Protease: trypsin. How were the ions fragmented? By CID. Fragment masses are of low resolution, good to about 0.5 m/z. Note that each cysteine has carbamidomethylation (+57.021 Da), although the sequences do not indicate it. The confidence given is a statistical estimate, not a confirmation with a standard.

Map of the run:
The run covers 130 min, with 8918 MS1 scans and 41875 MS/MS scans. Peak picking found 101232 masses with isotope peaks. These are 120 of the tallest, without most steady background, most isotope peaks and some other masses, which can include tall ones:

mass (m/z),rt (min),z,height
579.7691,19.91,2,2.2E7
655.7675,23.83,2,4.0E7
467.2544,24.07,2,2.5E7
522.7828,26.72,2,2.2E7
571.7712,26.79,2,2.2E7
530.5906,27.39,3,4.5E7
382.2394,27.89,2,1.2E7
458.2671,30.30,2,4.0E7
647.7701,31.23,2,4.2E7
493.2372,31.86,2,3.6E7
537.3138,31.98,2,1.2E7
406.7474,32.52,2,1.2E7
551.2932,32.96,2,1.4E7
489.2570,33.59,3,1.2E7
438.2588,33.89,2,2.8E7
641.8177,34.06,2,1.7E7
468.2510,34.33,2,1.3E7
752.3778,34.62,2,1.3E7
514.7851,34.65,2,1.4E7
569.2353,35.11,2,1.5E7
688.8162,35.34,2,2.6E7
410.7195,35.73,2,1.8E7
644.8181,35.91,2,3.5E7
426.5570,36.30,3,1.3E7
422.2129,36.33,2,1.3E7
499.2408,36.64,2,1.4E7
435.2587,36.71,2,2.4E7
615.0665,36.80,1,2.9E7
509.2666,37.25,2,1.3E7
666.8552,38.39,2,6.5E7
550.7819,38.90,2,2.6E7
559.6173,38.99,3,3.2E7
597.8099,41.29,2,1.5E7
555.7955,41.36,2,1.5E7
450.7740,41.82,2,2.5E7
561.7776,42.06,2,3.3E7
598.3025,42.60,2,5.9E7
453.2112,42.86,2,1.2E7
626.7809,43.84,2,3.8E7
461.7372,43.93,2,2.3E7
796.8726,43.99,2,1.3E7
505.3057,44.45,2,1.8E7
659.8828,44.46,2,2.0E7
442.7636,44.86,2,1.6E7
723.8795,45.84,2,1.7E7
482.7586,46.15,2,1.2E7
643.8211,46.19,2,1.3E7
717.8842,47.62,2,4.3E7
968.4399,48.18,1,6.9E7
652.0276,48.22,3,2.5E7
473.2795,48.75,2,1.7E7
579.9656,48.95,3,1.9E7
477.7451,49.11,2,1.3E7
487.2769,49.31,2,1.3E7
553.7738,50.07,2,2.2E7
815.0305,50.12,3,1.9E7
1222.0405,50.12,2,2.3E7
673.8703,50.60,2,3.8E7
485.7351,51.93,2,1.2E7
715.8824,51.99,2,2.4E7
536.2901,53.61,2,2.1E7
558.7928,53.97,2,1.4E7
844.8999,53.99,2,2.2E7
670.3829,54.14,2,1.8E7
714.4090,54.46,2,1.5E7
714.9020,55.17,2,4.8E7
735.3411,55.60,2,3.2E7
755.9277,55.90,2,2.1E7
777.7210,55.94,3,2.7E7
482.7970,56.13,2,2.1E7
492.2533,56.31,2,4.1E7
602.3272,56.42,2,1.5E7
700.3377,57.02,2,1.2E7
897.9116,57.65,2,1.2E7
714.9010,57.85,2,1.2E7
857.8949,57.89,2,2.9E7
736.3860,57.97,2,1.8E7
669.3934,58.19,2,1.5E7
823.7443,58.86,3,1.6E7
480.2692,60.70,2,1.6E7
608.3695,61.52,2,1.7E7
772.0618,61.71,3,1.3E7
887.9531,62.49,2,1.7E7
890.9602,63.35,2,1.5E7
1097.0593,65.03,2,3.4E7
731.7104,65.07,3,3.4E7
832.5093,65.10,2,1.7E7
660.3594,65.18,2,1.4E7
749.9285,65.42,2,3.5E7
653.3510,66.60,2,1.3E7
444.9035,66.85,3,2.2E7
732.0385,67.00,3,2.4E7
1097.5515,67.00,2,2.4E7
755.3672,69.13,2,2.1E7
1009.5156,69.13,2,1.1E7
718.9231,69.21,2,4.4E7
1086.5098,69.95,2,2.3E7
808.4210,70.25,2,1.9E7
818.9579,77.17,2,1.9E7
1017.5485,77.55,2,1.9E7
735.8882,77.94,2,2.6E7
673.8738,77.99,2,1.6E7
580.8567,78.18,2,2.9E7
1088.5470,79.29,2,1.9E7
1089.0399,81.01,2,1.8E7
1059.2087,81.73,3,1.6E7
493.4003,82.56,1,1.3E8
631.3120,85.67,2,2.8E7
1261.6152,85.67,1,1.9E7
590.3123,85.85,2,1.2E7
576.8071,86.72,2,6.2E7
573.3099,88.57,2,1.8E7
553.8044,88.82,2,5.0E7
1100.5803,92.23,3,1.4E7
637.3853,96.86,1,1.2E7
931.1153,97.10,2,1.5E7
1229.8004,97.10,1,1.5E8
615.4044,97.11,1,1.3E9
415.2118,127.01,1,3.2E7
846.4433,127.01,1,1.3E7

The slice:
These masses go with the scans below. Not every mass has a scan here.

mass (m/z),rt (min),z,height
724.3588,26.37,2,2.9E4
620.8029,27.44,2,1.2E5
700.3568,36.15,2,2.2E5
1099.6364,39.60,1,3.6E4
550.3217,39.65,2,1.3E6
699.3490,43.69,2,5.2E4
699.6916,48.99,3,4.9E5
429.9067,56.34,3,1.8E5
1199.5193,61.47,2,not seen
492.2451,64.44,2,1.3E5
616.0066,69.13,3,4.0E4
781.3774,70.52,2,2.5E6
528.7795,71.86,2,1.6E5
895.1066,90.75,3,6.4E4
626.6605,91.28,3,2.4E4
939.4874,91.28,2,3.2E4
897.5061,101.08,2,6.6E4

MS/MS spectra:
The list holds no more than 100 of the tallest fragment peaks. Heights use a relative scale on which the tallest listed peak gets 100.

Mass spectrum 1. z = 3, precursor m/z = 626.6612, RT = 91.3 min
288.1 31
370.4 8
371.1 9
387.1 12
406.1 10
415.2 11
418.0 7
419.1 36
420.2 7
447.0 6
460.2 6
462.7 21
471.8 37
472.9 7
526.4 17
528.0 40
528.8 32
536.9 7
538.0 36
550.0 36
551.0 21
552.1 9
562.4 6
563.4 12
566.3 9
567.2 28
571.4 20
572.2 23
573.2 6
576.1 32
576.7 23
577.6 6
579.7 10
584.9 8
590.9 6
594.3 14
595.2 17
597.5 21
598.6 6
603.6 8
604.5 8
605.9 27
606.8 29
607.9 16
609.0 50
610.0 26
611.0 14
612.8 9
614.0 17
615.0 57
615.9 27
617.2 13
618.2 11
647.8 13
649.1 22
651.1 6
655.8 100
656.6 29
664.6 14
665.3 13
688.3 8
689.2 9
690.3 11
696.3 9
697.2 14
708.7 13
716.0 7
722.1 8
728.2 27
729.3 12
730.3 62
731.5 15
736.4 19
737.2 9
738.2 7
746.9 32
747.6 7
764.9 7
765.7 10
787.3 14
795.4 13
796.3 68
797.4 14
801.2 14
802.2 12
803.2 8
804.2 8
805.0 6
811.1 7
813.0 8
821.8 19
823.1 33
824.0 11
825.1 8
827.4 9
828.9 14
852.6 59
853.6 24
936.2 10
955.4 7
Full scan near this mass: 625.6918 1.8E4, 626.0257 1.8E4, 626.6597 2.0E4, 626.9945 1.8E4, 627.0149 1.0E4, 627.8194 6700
Assignment: NM(ox)ANPTALLLSSVMMLR
Reliability: 90%
Labelled peaks: y(2) (288.1) | b(8)++ (415.2) | y(3) (419.1) | y(3) iso1 (420.2) | b(4) (447.0) | b(9)++ (471.8) | b(10)++ (528.0) | y(4) (550.0) | b(12)++ (615.0) | y(5) (649.1) | b(13)-H2O++ (655.8) | b(13)++ (664.6) | b(14)++ (730.3) | y(6) (736.4) | y(6) iso1 (737.2) | b(15)++ (796.3) | y(7) (823.1) | y(7) iso1 (824.0) | b(16)++ (852.6)

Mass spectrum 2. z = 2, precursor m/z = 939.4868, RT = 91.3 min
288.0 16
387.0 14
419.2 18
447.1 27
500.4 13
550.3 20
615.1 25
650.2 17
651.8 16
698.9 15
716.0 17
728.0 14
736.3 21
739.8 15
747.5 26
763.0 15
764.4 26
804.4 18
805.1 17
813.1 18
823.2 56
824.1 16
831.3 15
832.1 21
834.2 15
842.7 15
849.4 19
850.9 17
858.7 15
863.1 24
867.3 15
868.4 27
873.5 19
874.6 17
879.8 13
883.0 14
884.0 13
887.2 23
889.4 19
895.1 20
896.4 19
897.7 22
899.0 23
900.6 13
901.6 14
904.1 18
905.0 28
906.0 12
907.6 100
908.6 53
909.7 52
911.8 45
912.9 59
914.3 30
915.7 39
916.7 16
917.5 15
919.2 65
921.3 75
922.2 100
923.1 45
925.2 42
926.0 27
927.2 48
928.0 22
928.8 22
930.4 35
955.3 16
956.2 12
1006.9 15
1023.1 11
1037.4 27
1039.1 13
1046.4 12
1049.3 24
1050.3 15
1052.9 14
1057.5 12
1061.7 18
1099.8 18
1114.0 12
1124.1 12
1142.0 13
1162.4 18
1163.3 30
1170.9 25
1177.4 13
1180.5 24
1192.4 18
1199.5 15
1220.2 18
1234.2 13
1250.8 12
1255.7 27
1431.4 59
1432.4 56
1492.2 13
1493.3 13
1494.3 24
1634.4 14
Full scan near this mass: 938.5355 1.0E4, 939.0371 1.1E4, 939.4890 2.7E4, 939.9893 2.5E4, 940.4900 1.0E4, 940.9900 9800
Same neutral mass as scan 1, at another charge and at about the same time. Recurring here: scan 1's b(4), y(2), y(3), y(4), y(6) and y(7).
Assignment: NM(ox)ANPTALLLSSVMMLR
Reliability: 99%
Labelled peaks: y(2) (288.0) | y(3) (419.2) | b(4) (447.1) | y(4) (550.3) | b(7) (716.0) | y(6) (736.3) | y(7) (823.2) | y(7) iso1 (824.1) | p-H2O++ (930.4) | b(10)-H2O (1037.4) | y(9) (1049.3) | y(9) iso1 (1050.3) | y(10) (1162.4) | y(13) (1431.4) | y(13) iso1 (1432.4)

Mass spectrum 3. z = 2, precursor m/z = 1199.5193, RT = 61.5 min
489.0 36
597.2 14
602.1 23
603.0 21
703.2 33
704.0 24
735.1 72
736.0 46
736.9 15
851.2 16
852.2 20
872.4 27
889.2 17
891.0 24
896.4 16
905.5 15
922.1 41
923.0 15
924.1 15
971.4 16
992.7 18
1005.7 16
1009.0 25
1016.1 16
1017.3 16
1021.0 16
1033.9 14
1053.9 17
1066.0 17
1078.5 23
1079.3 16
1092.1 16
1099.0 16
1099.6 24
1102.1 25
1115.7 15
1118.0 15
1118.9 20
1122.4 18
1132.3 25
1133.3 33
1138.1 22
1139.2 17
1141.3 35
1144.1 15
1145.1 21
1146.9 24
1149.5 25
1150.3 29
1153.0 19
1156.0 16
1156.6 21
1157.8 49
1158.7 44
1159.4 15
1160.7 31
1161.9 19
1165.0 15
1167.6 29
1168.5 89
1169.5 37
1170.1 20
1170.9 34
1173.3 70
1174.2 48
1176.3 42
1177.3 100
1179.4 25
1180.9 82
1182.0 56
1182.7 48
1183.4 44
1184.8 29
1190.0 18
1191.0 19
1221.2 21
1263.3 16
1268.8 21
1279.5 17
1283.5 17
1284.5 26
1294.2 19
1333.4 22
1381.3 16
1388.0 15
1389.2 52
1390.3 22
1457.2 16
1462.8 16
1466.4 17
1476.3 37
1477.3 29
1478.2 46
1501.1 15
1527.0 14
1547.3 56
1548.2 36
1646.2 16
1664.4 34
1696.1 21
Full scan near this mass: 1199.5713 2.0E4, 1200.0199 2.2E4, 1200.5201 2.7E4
Assignment: M(ox)VYDYYASGAEDQWTLAENR
Reliability: 90%
Labelled peaks: y(4) (489.0) | y(5) (602.1) | y(6) (703.2) | b(6) (851.2) | y(7) (889.2) | b(7) (922.1) | b(7) iso1 (923.0) | b(8) (1009.0) | y(8) (1017.3) | b(9) (1066.0) | y(9) (1132.3) | b(12) (1381.3) | y(12) (1389.2) | y(12) iso1 (1390.3) | y(13) (1476.3) | y(13) iso1 (1477.3) | y(14) (1547.3) | y(14) iso1 (1548.2)

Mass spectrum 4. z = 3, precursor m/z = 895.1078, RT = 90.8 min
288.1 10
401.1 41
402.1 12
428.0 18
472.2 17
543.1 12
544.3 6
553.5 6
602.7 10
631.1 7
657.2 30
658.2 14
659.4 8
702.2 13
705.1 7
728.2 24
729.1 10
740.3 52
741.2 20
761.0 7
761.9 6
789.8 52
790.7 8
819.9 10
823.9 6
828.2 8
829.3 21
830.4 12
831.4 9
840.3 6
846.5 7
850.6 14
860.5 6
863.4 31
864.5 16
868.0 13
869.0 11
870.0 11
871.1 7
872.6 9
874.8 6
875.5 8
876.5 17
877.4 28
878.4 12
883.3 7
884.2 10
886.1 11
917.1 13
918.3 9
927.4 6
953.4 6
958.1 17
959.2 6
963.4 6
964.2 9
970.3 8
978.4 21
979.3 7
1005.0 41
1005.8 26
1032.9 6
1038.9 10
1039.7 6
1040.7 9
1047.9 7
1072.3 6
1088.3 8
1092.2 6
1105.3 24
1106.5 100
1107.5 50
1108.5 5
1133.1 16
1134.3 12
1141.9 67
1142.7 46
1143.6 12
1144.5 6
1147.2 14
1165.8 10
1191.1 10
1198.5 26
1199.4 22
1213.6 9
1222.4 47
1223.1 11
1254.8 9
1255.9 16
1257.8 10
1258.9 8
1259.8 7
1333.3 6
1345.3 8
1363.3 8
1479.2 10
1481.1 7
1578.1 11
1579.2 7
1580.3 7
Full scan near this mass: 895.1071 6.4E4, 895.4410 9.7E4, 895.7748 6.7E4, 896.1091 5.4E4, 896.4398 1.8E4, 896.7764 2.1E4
Assignment: FALADAGDGVDDANFVFETANAAILR
Reliability: 99%
Labelled peaks: y(2) (288.1) | y(3) (401.1) | y(3) iso1 (402.1) | y(4) (472.2) | y(5) (543.1) | y(11)++ (602.7) | y(6) (657.2) | y(6) iso1 (658.2) | y(7) (728.2) | y(7) iso1 (729.1) | b(15)++ (740.3) | b(8) (761.0) | b(16)++ (789.8) | y(8) (829.3) | y(8) iso1 (830.4) | b(17)++ (863.4) | y(16)-H2O++ (874.8) | y(16)++ (884.2) | b(10) (917.1) | b(19)++ (978.4) | b(20)-H2O++ (1005.0) | y(20)-H2O++ (1038.9) | y(20)++ (1047.9) | y(10)-NH3 (1088.3) | y(10) (1105.3) | b(22)++ (1106.5) | b(23)++ (1141.9) | b(12) (1147.2) | b(24)++ (1198.5) | b(25)++ (1254.8)

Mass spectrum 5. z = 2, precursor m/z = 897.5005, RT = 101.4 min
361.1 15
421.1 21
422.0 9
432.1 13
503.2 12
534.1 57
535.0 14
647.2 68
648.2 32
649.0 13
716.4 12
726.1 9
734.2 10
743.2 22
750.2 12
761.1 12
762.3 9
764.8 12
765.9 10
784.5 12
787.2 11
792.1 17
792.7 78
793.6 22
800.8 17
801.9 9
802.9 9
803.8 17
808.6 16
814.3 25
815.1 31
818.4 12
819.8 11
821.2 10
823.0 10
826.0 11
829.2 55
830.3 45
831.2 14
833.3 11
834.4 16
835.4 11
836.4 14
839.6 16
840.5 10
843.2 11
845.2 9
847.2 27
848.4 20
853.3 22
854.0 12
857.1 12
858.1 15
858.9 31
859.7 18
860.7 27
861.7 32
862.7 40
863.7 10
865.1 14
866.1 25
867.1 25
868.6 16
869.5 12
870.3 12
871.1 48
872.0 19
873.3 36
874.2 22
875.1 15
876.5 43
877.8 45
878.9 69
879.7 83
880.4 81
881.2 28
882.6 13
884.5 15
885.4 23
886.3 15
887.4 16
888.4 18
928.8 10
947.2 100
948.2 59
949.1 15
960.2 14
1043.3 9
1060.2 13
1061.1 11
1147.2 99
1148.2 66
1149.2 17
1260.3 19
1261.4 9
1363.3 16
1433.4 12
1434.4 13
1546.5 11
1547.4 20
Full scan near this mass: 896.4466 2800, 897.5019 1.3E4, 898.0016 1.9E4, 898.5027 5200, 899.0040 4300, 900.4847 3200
Assignment: (pyro)-QVPLLLSIGEEEAALTK
Reliability: 99%
Labelled peaks: y(3) (361.1) | b(4) (421.1) | y(4) (432.1) | y(5) (503.2) | b(5) (534.1) | b(5) iso1 (535.0) | b(6) (647.2) | b(6) iso1 (648.2) | b(7) (734.2) | y(7)-H2O (743.2) | y(7) (761.1) | y(15)++ (792.7) | p-H2O++ (888.4) | y(9) (947.2) | y(9) iso1 (948.2) | y(10)-NH3 (1043.3) | y(10) (1060.2) | y(10) iso1 (1061.1) | y(11) (1147.2) | y(11) iso1 (1148.2) | y(12) (1260.3) | y(12) iso1 (1261.4)

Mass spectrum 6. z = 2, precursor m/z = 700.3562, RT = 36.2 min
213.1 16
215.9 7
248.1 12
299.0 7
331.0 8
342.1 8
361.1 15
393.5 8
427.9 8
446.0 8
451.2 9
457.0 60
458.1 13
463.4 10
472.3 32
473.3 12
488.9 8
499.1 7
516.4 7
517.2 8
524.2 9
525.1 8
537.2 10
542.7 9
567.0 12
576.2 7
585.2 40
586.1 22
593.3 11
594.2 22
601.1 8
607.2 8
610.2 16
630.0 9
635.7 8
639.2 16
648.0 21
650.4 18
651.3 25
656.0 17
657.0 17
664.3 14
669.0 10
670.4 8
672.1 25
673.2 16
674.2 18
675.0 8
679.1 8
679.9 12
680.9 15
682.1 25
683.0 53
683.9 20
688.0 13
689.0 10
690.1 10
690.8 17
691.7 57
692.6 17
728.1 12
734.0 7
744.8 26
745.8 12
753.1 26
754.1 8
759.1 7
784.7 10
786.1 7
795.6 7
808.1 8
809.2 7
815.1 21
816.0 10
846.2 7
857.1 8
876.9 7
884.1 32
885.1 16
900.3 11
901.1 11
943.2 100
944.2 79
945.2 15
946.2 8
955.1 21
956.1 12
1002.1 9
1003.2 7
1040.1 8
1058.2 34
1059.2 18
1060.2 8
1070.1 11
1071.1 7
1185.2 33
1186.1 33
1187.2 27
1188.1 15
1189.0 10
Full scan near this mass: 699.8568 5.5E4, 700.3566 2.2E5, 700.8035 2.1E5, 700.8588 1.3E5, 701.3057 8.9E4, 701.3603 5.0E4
Assignment: VLEDPSSSPEAIR
Reliability: 99%
Labelled peaks: b(4) (457.0) | b(4) iso1 (458.1) | y(9)++ (472.3) | y(5) (585.2) | y(11)++ (594.2) | y(6) (672.1) | b(7) (728.1) | y(7) (759.1) | b(8) (815.1) | b(8) iso1 (816.0) | y(8) (846.2) | y(9) (943.2) | y(10)-H2O (1040.1) | y(10) (1058.2) | y(10) iso1 (1059.2)

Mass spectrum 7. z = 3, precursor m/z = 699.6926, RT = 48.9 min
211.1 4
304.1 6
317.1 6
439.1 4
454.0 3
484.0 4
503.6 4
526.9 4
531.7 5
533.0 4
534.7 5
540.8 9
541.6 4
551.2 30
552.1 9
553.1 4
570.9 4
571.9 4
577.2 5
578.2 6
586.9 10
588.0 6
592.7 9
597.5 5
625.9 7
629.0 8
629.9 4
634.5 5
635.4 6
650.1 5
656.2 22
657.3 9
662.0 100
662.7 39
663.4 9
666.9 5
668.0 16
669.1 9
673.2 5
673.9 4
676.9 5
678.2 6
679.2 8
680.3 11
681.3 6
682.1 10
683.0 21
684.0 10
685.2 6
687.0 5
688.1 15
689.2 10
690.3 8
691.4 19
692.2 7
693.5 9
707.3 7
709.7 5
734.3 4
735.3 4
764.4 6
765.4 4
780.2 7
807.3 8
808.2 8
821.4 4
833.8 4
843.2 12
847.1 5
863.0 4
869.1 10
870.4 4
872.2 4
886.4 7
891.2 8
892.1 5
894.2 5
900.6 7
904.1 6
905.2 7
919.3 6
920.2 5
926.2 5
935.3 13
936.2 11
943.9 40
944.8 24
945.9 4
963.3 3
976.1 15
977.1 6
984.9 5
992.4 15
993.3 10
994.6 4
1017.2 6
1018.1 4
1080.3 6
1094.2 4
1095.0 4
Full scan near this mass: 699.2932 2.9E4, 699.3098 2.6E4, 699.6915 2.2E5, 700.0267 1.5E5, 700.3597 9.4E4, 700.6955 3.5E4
Assignment: LPSDASLYGLGENTQPHGIK
Reliability: 99%
Labelled peaks: b(2) (211.1) | y(10)++ (540.8) | y(5) (551.2) | y(5) iso1 (552.1) | y(19)+++ (662.0) | y(15)++ (807.3) | y(16)++ (843.2) | y(18)++ (943.9) | b(19)++ (976.1) | y(19)++ (992.4)

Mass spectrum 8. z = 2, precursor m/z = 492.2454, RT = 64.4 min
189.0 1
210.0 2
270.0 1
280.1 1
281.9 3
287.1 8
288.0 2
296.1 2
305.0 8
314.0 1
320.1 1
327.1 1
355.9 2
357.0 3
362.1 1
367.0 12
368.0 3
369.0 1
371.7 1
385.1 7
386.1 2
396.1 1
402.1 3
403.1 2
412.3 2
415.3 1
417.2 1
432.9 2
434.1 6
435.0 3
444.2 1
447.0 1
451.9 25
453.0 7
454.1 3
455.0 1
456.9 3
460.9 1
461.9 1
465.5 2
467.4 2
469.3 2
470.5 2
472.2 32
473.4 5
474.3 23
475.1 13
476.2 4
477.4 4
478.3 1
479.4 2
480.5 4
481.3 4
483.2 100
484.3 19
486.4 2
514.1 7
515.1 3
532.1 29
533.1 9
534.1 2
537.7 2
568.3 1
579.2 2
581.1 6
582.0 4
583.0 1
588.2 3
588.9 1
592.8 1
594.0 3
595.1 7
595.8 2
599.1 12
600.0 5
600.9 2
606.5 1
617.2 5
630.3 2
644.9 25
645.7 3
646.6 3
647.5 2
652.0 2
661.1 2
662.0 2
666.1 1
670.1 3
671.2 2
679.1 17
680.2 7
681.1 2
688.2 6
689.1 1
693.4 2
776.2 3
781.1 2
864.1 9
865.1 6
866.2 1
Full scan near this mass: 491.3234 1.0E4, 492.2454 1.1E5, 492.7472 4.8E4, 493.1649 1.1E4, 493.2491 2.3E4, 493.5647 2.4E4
Assignment: EIAAFFGQT
Reliability: 98%
Labelled peaks: y(3) (305.0) | b(4)-H2O (367.0) | b(4)-H2O iso1 (368.0) | b(4) (385.1) | b(4) iso1 (386.1) | y(4)-H2O (434.1) | y(4) (451.9) | y(4) iso1 (453.0) | p-H2O++ (483.2) | b(5)-H2O (514.1) | b(5)-H2O iso1 (515.1) | b(5) (532.1) | b(5) iso1 (533.1) | y(5)-H2O (581.1) | y(5) (599.1) | y(5) iso1 (600.0) | b(6)-H2O (661.1) | y(6) (670.1) | b(6) (679.1) | b(6) iso1 (680.2) | b(8) (864.1) | b(8) iso1 (865.1)

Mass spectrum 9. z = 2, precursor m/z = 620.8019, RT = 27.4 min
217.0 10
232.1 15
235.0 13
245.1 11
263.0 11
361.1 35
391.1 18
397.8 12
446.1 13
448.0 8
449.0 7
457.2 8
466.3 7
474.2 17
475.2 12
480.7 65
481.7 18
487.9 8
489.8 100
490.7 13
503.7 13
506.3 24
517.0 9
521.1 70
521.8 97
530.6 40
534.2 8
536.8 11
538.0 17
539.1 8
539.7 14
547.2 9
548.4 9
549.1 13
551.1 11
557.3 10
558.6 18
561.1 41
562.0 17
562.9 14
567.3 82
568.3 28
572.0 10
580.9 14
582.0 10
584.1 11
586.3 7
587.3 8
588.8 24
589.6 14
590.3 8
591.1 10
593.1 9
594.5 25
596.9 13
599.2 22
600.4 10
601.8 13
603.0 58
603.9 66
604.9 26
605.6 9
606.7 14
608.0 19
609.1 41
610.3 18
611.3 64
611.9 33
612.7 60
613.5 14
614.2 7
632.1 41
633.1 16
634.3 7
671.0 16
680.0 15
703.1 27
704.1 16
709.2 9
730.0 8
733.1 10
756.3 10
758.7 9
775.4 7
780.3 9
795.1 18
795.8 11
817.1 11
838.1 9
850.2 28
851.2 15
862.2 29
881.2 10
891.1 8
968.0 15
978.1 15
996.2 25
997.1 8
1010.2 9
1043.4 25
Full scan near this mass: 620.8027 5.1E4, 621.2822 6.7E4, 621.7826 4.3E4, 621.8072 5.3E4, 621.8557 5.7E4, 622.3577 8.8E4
Assignment: YVQM(ox)AASLEGR
Reliability: 99%
Labelled peaks: y(2) (232.1) | a(2) (235.0) | b(2) (263.0) | y(3) (361.1) | b(3) (391.1) | y(4) (474.2) | y(9)++ (489.8) | b(4)-NH3 (521.1) | b(4) (538.0) | b(4) iso1 (539.1) | y(5) (561.1) | y(5) iso1 (562.0) | b(5)-H2O (591.1) | b(5) (609.1) | p-H2O++ (611.9) | y(6)-H2O (614.2) | y(6) (632.1) | y(6) iso1 (633.1) | b(6) (680.0) | y(7) (703.1) | y(7) iso1 (704.1) | y(8) (850.2) | y(8) iso1 (851.2) | b(8)-H2O (862.2) | y(9) (978.1)

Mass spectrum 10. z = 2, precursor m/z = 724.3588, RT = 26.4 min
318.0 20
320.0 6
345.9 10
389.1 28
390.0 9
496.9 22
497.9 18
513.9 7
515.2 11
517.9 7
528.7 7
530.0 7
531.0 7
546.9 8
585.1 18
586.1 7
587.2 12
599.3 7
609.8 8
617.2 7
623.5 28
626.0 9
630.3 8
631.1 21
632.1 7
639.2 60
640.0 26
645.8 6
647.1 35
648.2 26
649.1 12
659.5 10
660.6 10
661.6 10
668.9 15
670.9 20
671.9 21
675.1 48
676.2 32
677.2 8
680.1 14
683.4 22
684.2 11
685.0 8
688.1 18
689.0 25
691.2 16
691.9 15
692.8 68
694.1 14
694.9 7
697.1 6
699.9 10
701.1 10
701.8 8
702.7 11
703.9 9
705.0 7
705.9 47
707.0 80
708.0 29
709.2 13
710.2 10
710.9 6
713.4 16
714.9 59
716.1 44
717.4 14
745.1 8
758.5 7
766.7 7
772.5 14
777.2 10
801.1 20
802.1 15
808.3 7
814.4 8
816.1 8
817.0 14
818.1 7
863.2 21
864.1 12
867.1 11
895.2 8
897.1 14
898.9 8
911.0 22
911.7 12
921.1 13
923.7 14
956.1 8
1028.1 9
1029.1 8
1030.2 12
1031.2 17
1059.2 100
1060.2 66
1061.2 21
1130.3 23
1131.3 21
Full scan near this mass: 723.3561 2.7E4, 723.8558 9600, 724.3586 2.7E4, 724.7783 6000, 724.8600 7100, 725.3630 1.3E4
Assignment: AVM(ox)APVSEPTSTNK
Reliability: 99%
Labelled peaks: b(3) (318.0) | b(4) (389.1) | b(4) iso1 (390.0) | y(10)++ (530.0) | b(6) (585.1) | b(6) iso1 (586.1) | y(12)++ (639.2) | y(6) (647.1) | p-NH3++ (716.1) | b(8) (801.1) | y(8) (863.2) | y(8) iso1 (864.1) | y(10) (1059.2) | y(10) iso1 (1060.2) | y(11) (1130.3) | y(11) iso1 (1131.3)

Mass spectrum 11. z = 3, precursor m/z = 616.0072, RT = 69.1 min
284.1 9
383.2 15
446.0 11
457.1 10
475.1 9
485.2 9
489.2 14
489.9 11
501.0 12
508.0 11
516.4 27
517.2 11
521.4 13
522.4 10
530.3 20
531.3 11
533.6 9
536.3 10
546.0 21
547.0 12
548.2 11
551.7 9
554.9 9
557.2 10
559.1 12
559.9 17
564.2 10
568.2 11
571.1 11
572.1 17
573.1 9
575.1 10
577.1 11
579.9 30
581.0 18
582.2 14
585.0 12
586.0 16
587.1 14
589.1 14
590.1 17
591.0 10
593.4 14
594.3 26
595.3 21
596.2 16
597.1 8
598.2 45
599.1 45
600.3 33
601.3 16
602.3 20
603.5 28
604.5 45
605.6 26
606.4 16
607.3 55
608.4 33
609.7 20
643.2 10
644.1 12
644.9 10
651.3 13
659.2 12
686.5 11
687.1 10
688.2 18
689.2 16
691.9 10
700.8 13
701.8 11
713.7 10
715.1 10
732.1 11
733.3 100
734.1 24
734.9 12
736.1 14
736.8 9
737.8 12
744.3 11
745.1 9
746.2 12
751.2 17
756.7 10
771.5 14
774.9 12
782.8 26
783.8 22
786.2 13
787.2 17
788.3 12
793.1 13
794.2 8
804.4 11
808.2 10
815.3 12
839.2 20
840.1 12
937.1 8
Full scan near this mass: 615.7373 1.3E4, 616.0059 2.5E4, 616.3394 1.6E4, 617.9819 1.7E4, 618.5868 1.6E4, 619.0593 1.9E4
Assignment: FNLALESGNIQIAVASAK
Reliability: 90%
Labelled peaks: y(10)++ (508.0) | y(11)++ (536.3) | y(12)++ (579.9) | b(13)++ (686.5) | b(15)++ (771.5) | y(16)++ (793.1)

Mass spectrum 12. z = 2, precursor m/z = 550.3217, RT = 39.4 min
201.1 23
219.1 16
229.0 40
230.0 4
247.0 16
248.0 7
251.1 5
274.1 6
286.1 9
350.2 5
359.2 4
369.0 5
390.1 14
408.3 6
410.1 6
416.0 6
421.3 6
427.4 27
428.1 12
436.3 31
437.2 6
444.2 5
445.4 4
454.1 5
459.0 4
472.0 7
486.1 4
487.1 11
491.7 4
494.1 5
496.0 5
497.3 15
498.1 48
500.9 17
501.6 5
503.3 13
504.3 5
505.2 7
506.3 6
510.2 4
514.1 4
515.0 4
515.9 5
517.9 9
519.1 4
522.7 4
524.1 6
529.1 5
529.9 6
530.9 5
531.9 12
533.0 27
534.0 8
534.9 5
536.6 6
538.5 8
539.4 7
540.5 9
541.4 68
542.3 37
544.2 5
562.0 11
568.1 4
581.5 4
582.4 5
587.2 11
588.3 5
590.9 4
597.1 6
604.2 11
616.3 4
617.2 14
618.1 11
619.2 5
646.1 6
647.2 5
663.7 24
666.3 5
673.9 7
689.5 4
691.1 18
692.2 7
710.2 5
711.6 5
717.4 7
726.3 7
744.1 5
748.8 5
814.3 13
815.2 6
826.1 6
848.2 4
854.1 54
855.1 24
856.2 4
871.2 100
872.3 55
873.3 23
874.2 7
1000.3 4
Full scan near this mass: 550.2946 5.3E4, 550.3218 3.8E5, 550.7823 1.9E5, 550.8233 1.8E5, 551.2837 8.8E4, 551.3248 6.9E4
Assignment: VEGPTLLAATK
Reliability: 99%
Labelled peaks: a(2) (201.1) | b(2) (229.0) | b(3) (286.1) | y(4) (390.1) | y(9)++ (436.3) | y(5)-NH3 (486.1) | y(10)++ (500.9) | y(5) (503.3) | y(5) iso1 (504.3) | p-H2O++ (541.4) | b(6) (597.1) | y(6) (616.3) | b(7) (710.2) | y(7) (717.4) | y(8) (814.3) | y(8) iso1 (815.2) | y(9) (871.2) | y(9) iso1 (872.3)

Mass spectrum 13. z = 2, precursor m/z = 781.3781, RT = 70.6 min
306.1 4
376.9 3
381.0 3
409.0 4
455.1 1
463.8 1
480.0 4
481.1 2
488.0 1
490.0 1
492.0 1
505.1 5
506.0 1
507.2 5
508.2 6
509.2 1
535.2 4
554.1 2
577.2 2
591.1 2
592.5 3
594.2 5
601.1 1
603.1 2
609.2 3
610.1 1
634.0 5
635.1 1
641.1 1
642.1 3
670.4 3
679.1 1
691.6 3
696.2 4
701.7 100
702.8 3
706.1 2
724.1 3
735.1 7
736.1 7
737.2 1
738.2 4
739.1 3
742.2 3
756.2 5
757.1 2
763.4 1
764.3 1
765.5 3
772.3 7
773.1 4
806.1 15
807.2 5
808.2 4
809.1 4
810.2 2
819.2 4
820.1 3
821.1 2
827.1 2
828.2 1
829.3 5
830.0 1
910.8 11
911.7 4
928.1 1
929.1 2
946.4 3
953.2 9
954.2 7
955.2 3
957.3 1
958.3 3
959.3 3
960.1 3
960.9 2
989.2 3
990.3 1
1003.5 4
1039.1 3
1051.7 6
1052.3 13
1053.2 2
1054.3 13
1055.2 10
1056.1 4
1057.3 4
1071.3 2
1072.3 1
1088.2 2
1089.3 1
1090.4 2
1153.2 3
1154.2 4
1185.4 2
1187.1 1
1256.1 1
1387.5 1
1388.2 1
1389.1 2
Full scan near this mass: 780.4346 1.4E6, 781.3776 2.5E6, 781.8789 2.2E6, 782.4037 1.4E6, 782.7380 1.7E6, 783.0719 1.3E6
Assignment: GFGFVTFATEQAMR
Reliability: 99%
Labelled peaks: y(2) (306.1) | y(3) (376.9) | a(4) (381.0) | b(4) (409.0) | a(5) (480.0) | y(4) (505.1) | y(4) iso1 (506.0) | b(5) (508.2) | b(5) iso1 (509.2) | b(6)-H2O (591.1) | b(6) (609.2) | b(6) iso1 (610.1) | y(5) (634.0) | y(5) iso1 (635.1) | y(6) (735.1) | b(7)-H2O (738.2) | b(7) (756.2) | b(7) iso1 (757.1) | p-H2O++ (772.3) | y(7) (806.1) | y(7) iso1 (807.2) | b(8)-H2O (809.1) | b(8)-H2O iso1 (810.2) | y(8) (953.2) | y(8) iso1 (954.2) | y(9) (1054.3) | y(9) iso1 (1055.2)

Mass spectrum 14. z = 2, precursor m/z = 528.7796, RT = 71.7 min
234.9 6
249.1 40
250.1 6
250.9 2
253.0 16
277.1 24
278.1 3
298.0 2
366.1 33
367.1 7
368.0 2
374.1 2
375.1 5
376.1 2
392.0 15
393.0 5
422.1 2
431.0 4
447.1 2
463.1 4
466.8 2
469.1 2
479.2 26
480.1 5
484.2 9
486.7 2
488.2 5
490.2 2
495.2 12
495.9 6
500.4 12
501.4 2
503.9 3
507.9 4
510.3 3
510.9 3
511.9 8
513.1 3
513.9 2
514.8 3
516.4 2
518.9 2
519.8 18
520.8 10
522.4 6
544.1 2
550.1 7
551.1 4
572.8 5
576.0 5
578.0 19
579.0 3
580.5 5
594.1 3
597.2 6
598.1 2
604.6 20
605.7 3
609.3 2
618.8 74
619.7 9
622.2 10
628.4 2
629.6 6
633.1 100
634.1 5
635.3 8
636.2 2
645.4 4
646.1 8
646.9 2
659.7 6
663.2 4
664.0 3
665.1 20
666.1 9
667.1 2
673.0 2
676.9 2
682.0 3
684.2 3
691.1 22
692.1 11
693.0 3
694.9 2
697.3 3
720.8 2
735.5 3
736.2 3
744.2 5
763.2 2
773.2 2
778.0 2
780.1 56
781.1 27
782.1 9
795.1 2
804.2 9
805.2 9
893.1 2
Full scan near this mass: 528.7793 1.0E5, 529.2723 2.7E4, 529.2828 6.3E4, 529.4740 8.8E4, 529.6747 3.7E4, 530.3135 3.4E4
Assignment: YLDWILPH
Reliability: 99%
Labelled peaks: a(2) (249.1) | y(2) (253.0) | b(2) (277.1) | y(3) (366.1) | y(3) iso1 (367.1) | b(3)-H2O (374.1) | b(3) (392.0) | b(3) iso1 (393.0) | y(4) (479.2) | y(4) iso1 (480.1) | p-H2O++ (519.8) | b(4) (578.0) | b(4) iso1 (579.0) | y(5) (665.1) | y(5) iso1 (666.1) | b(5) (691.1) | b(5) iso1 (692.1) | y(6) (780.1) | y(6) iso1 (781.1) | b(6) (804.2)

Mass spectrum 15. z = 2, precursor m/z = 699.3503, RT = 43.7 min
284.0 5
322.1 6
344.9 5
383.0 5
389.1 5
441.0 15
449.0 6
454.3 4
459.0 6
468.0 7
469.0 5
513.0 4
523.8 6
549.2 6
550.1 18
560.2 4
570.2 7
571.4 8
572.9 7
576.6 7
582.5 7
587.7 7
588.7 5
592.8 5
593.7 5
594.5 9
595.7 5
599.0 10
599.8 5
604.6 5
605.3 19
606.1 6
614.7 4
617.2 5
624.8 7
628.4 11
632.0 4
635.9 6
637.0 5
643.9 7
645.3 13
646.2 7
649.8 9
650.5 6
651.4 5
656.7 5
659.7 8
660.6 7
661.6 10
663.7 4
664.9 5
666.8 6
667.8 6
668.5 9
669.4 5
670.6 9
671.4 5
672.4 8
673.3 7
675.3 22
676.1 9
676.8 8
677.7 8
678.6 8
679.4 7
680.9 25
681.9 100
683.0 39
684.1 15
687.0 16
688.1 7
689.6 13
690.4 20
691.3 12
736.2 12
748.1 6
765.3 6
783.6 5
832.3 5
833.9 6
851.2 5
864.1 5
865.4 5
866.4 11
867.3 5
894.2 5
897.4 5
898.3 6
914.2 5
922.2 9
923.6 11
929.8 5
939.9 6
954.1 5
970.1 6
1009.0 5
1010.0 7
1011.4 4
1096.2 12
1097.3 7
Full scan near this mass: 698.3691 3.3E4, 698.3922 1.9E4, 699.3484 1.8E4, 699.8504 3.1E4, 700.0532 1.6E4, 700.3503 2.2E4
Assignment: TSISSGEYDLAVR
Reliability: 90%
Labelled peaks: b(3)-H2O (284.0) | y(3) (344.9) | b(4) (389.1) | y(4)-NH3 (441.0) | y(11)++ (605.3) | p-H2O++ (690.4) | y(6) (736.2) | y(8) or b(9)-H2O (922.2) | y(10) (1096.2) | y(10) iso1 (1097.3)

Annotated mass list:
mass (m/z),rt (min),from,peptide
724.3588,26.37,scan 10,AVM(ox)APVSEPTSTNK
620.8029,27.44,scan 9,YVQM(ox)AASLEGR
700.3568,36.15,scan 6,VLEDPSSSPEAIR
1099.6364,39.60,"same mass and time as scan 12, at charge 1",VEGPTLLAATK
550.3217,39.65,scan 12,VEGPTLLAATK
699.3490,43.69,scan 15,TSISSGEYDLAVR
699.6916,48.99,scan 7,LPSDASLYGLGENTQPHGIK
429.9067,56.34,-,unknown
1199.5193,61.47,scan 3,M(ox)VYDYYASGAEDQWTLAENR
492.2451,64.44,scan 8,EIAAFFGQT
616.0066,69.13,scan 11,FNLALESGNIQIAVASAK
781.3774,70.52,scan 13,GFGFVTFATEQAMR
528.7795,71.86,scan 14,YLDWILPH
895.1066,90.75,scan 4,FALADAGDGVDDANFVFETANAAILR
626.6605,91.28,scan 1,NM(ox)ANPTALLLSSVMMLR
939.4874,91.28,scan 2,NM(ox)ANPTALLLSSVMMLR
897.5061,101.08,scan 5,(pyro)-QVPLLLSIGEEEAALTK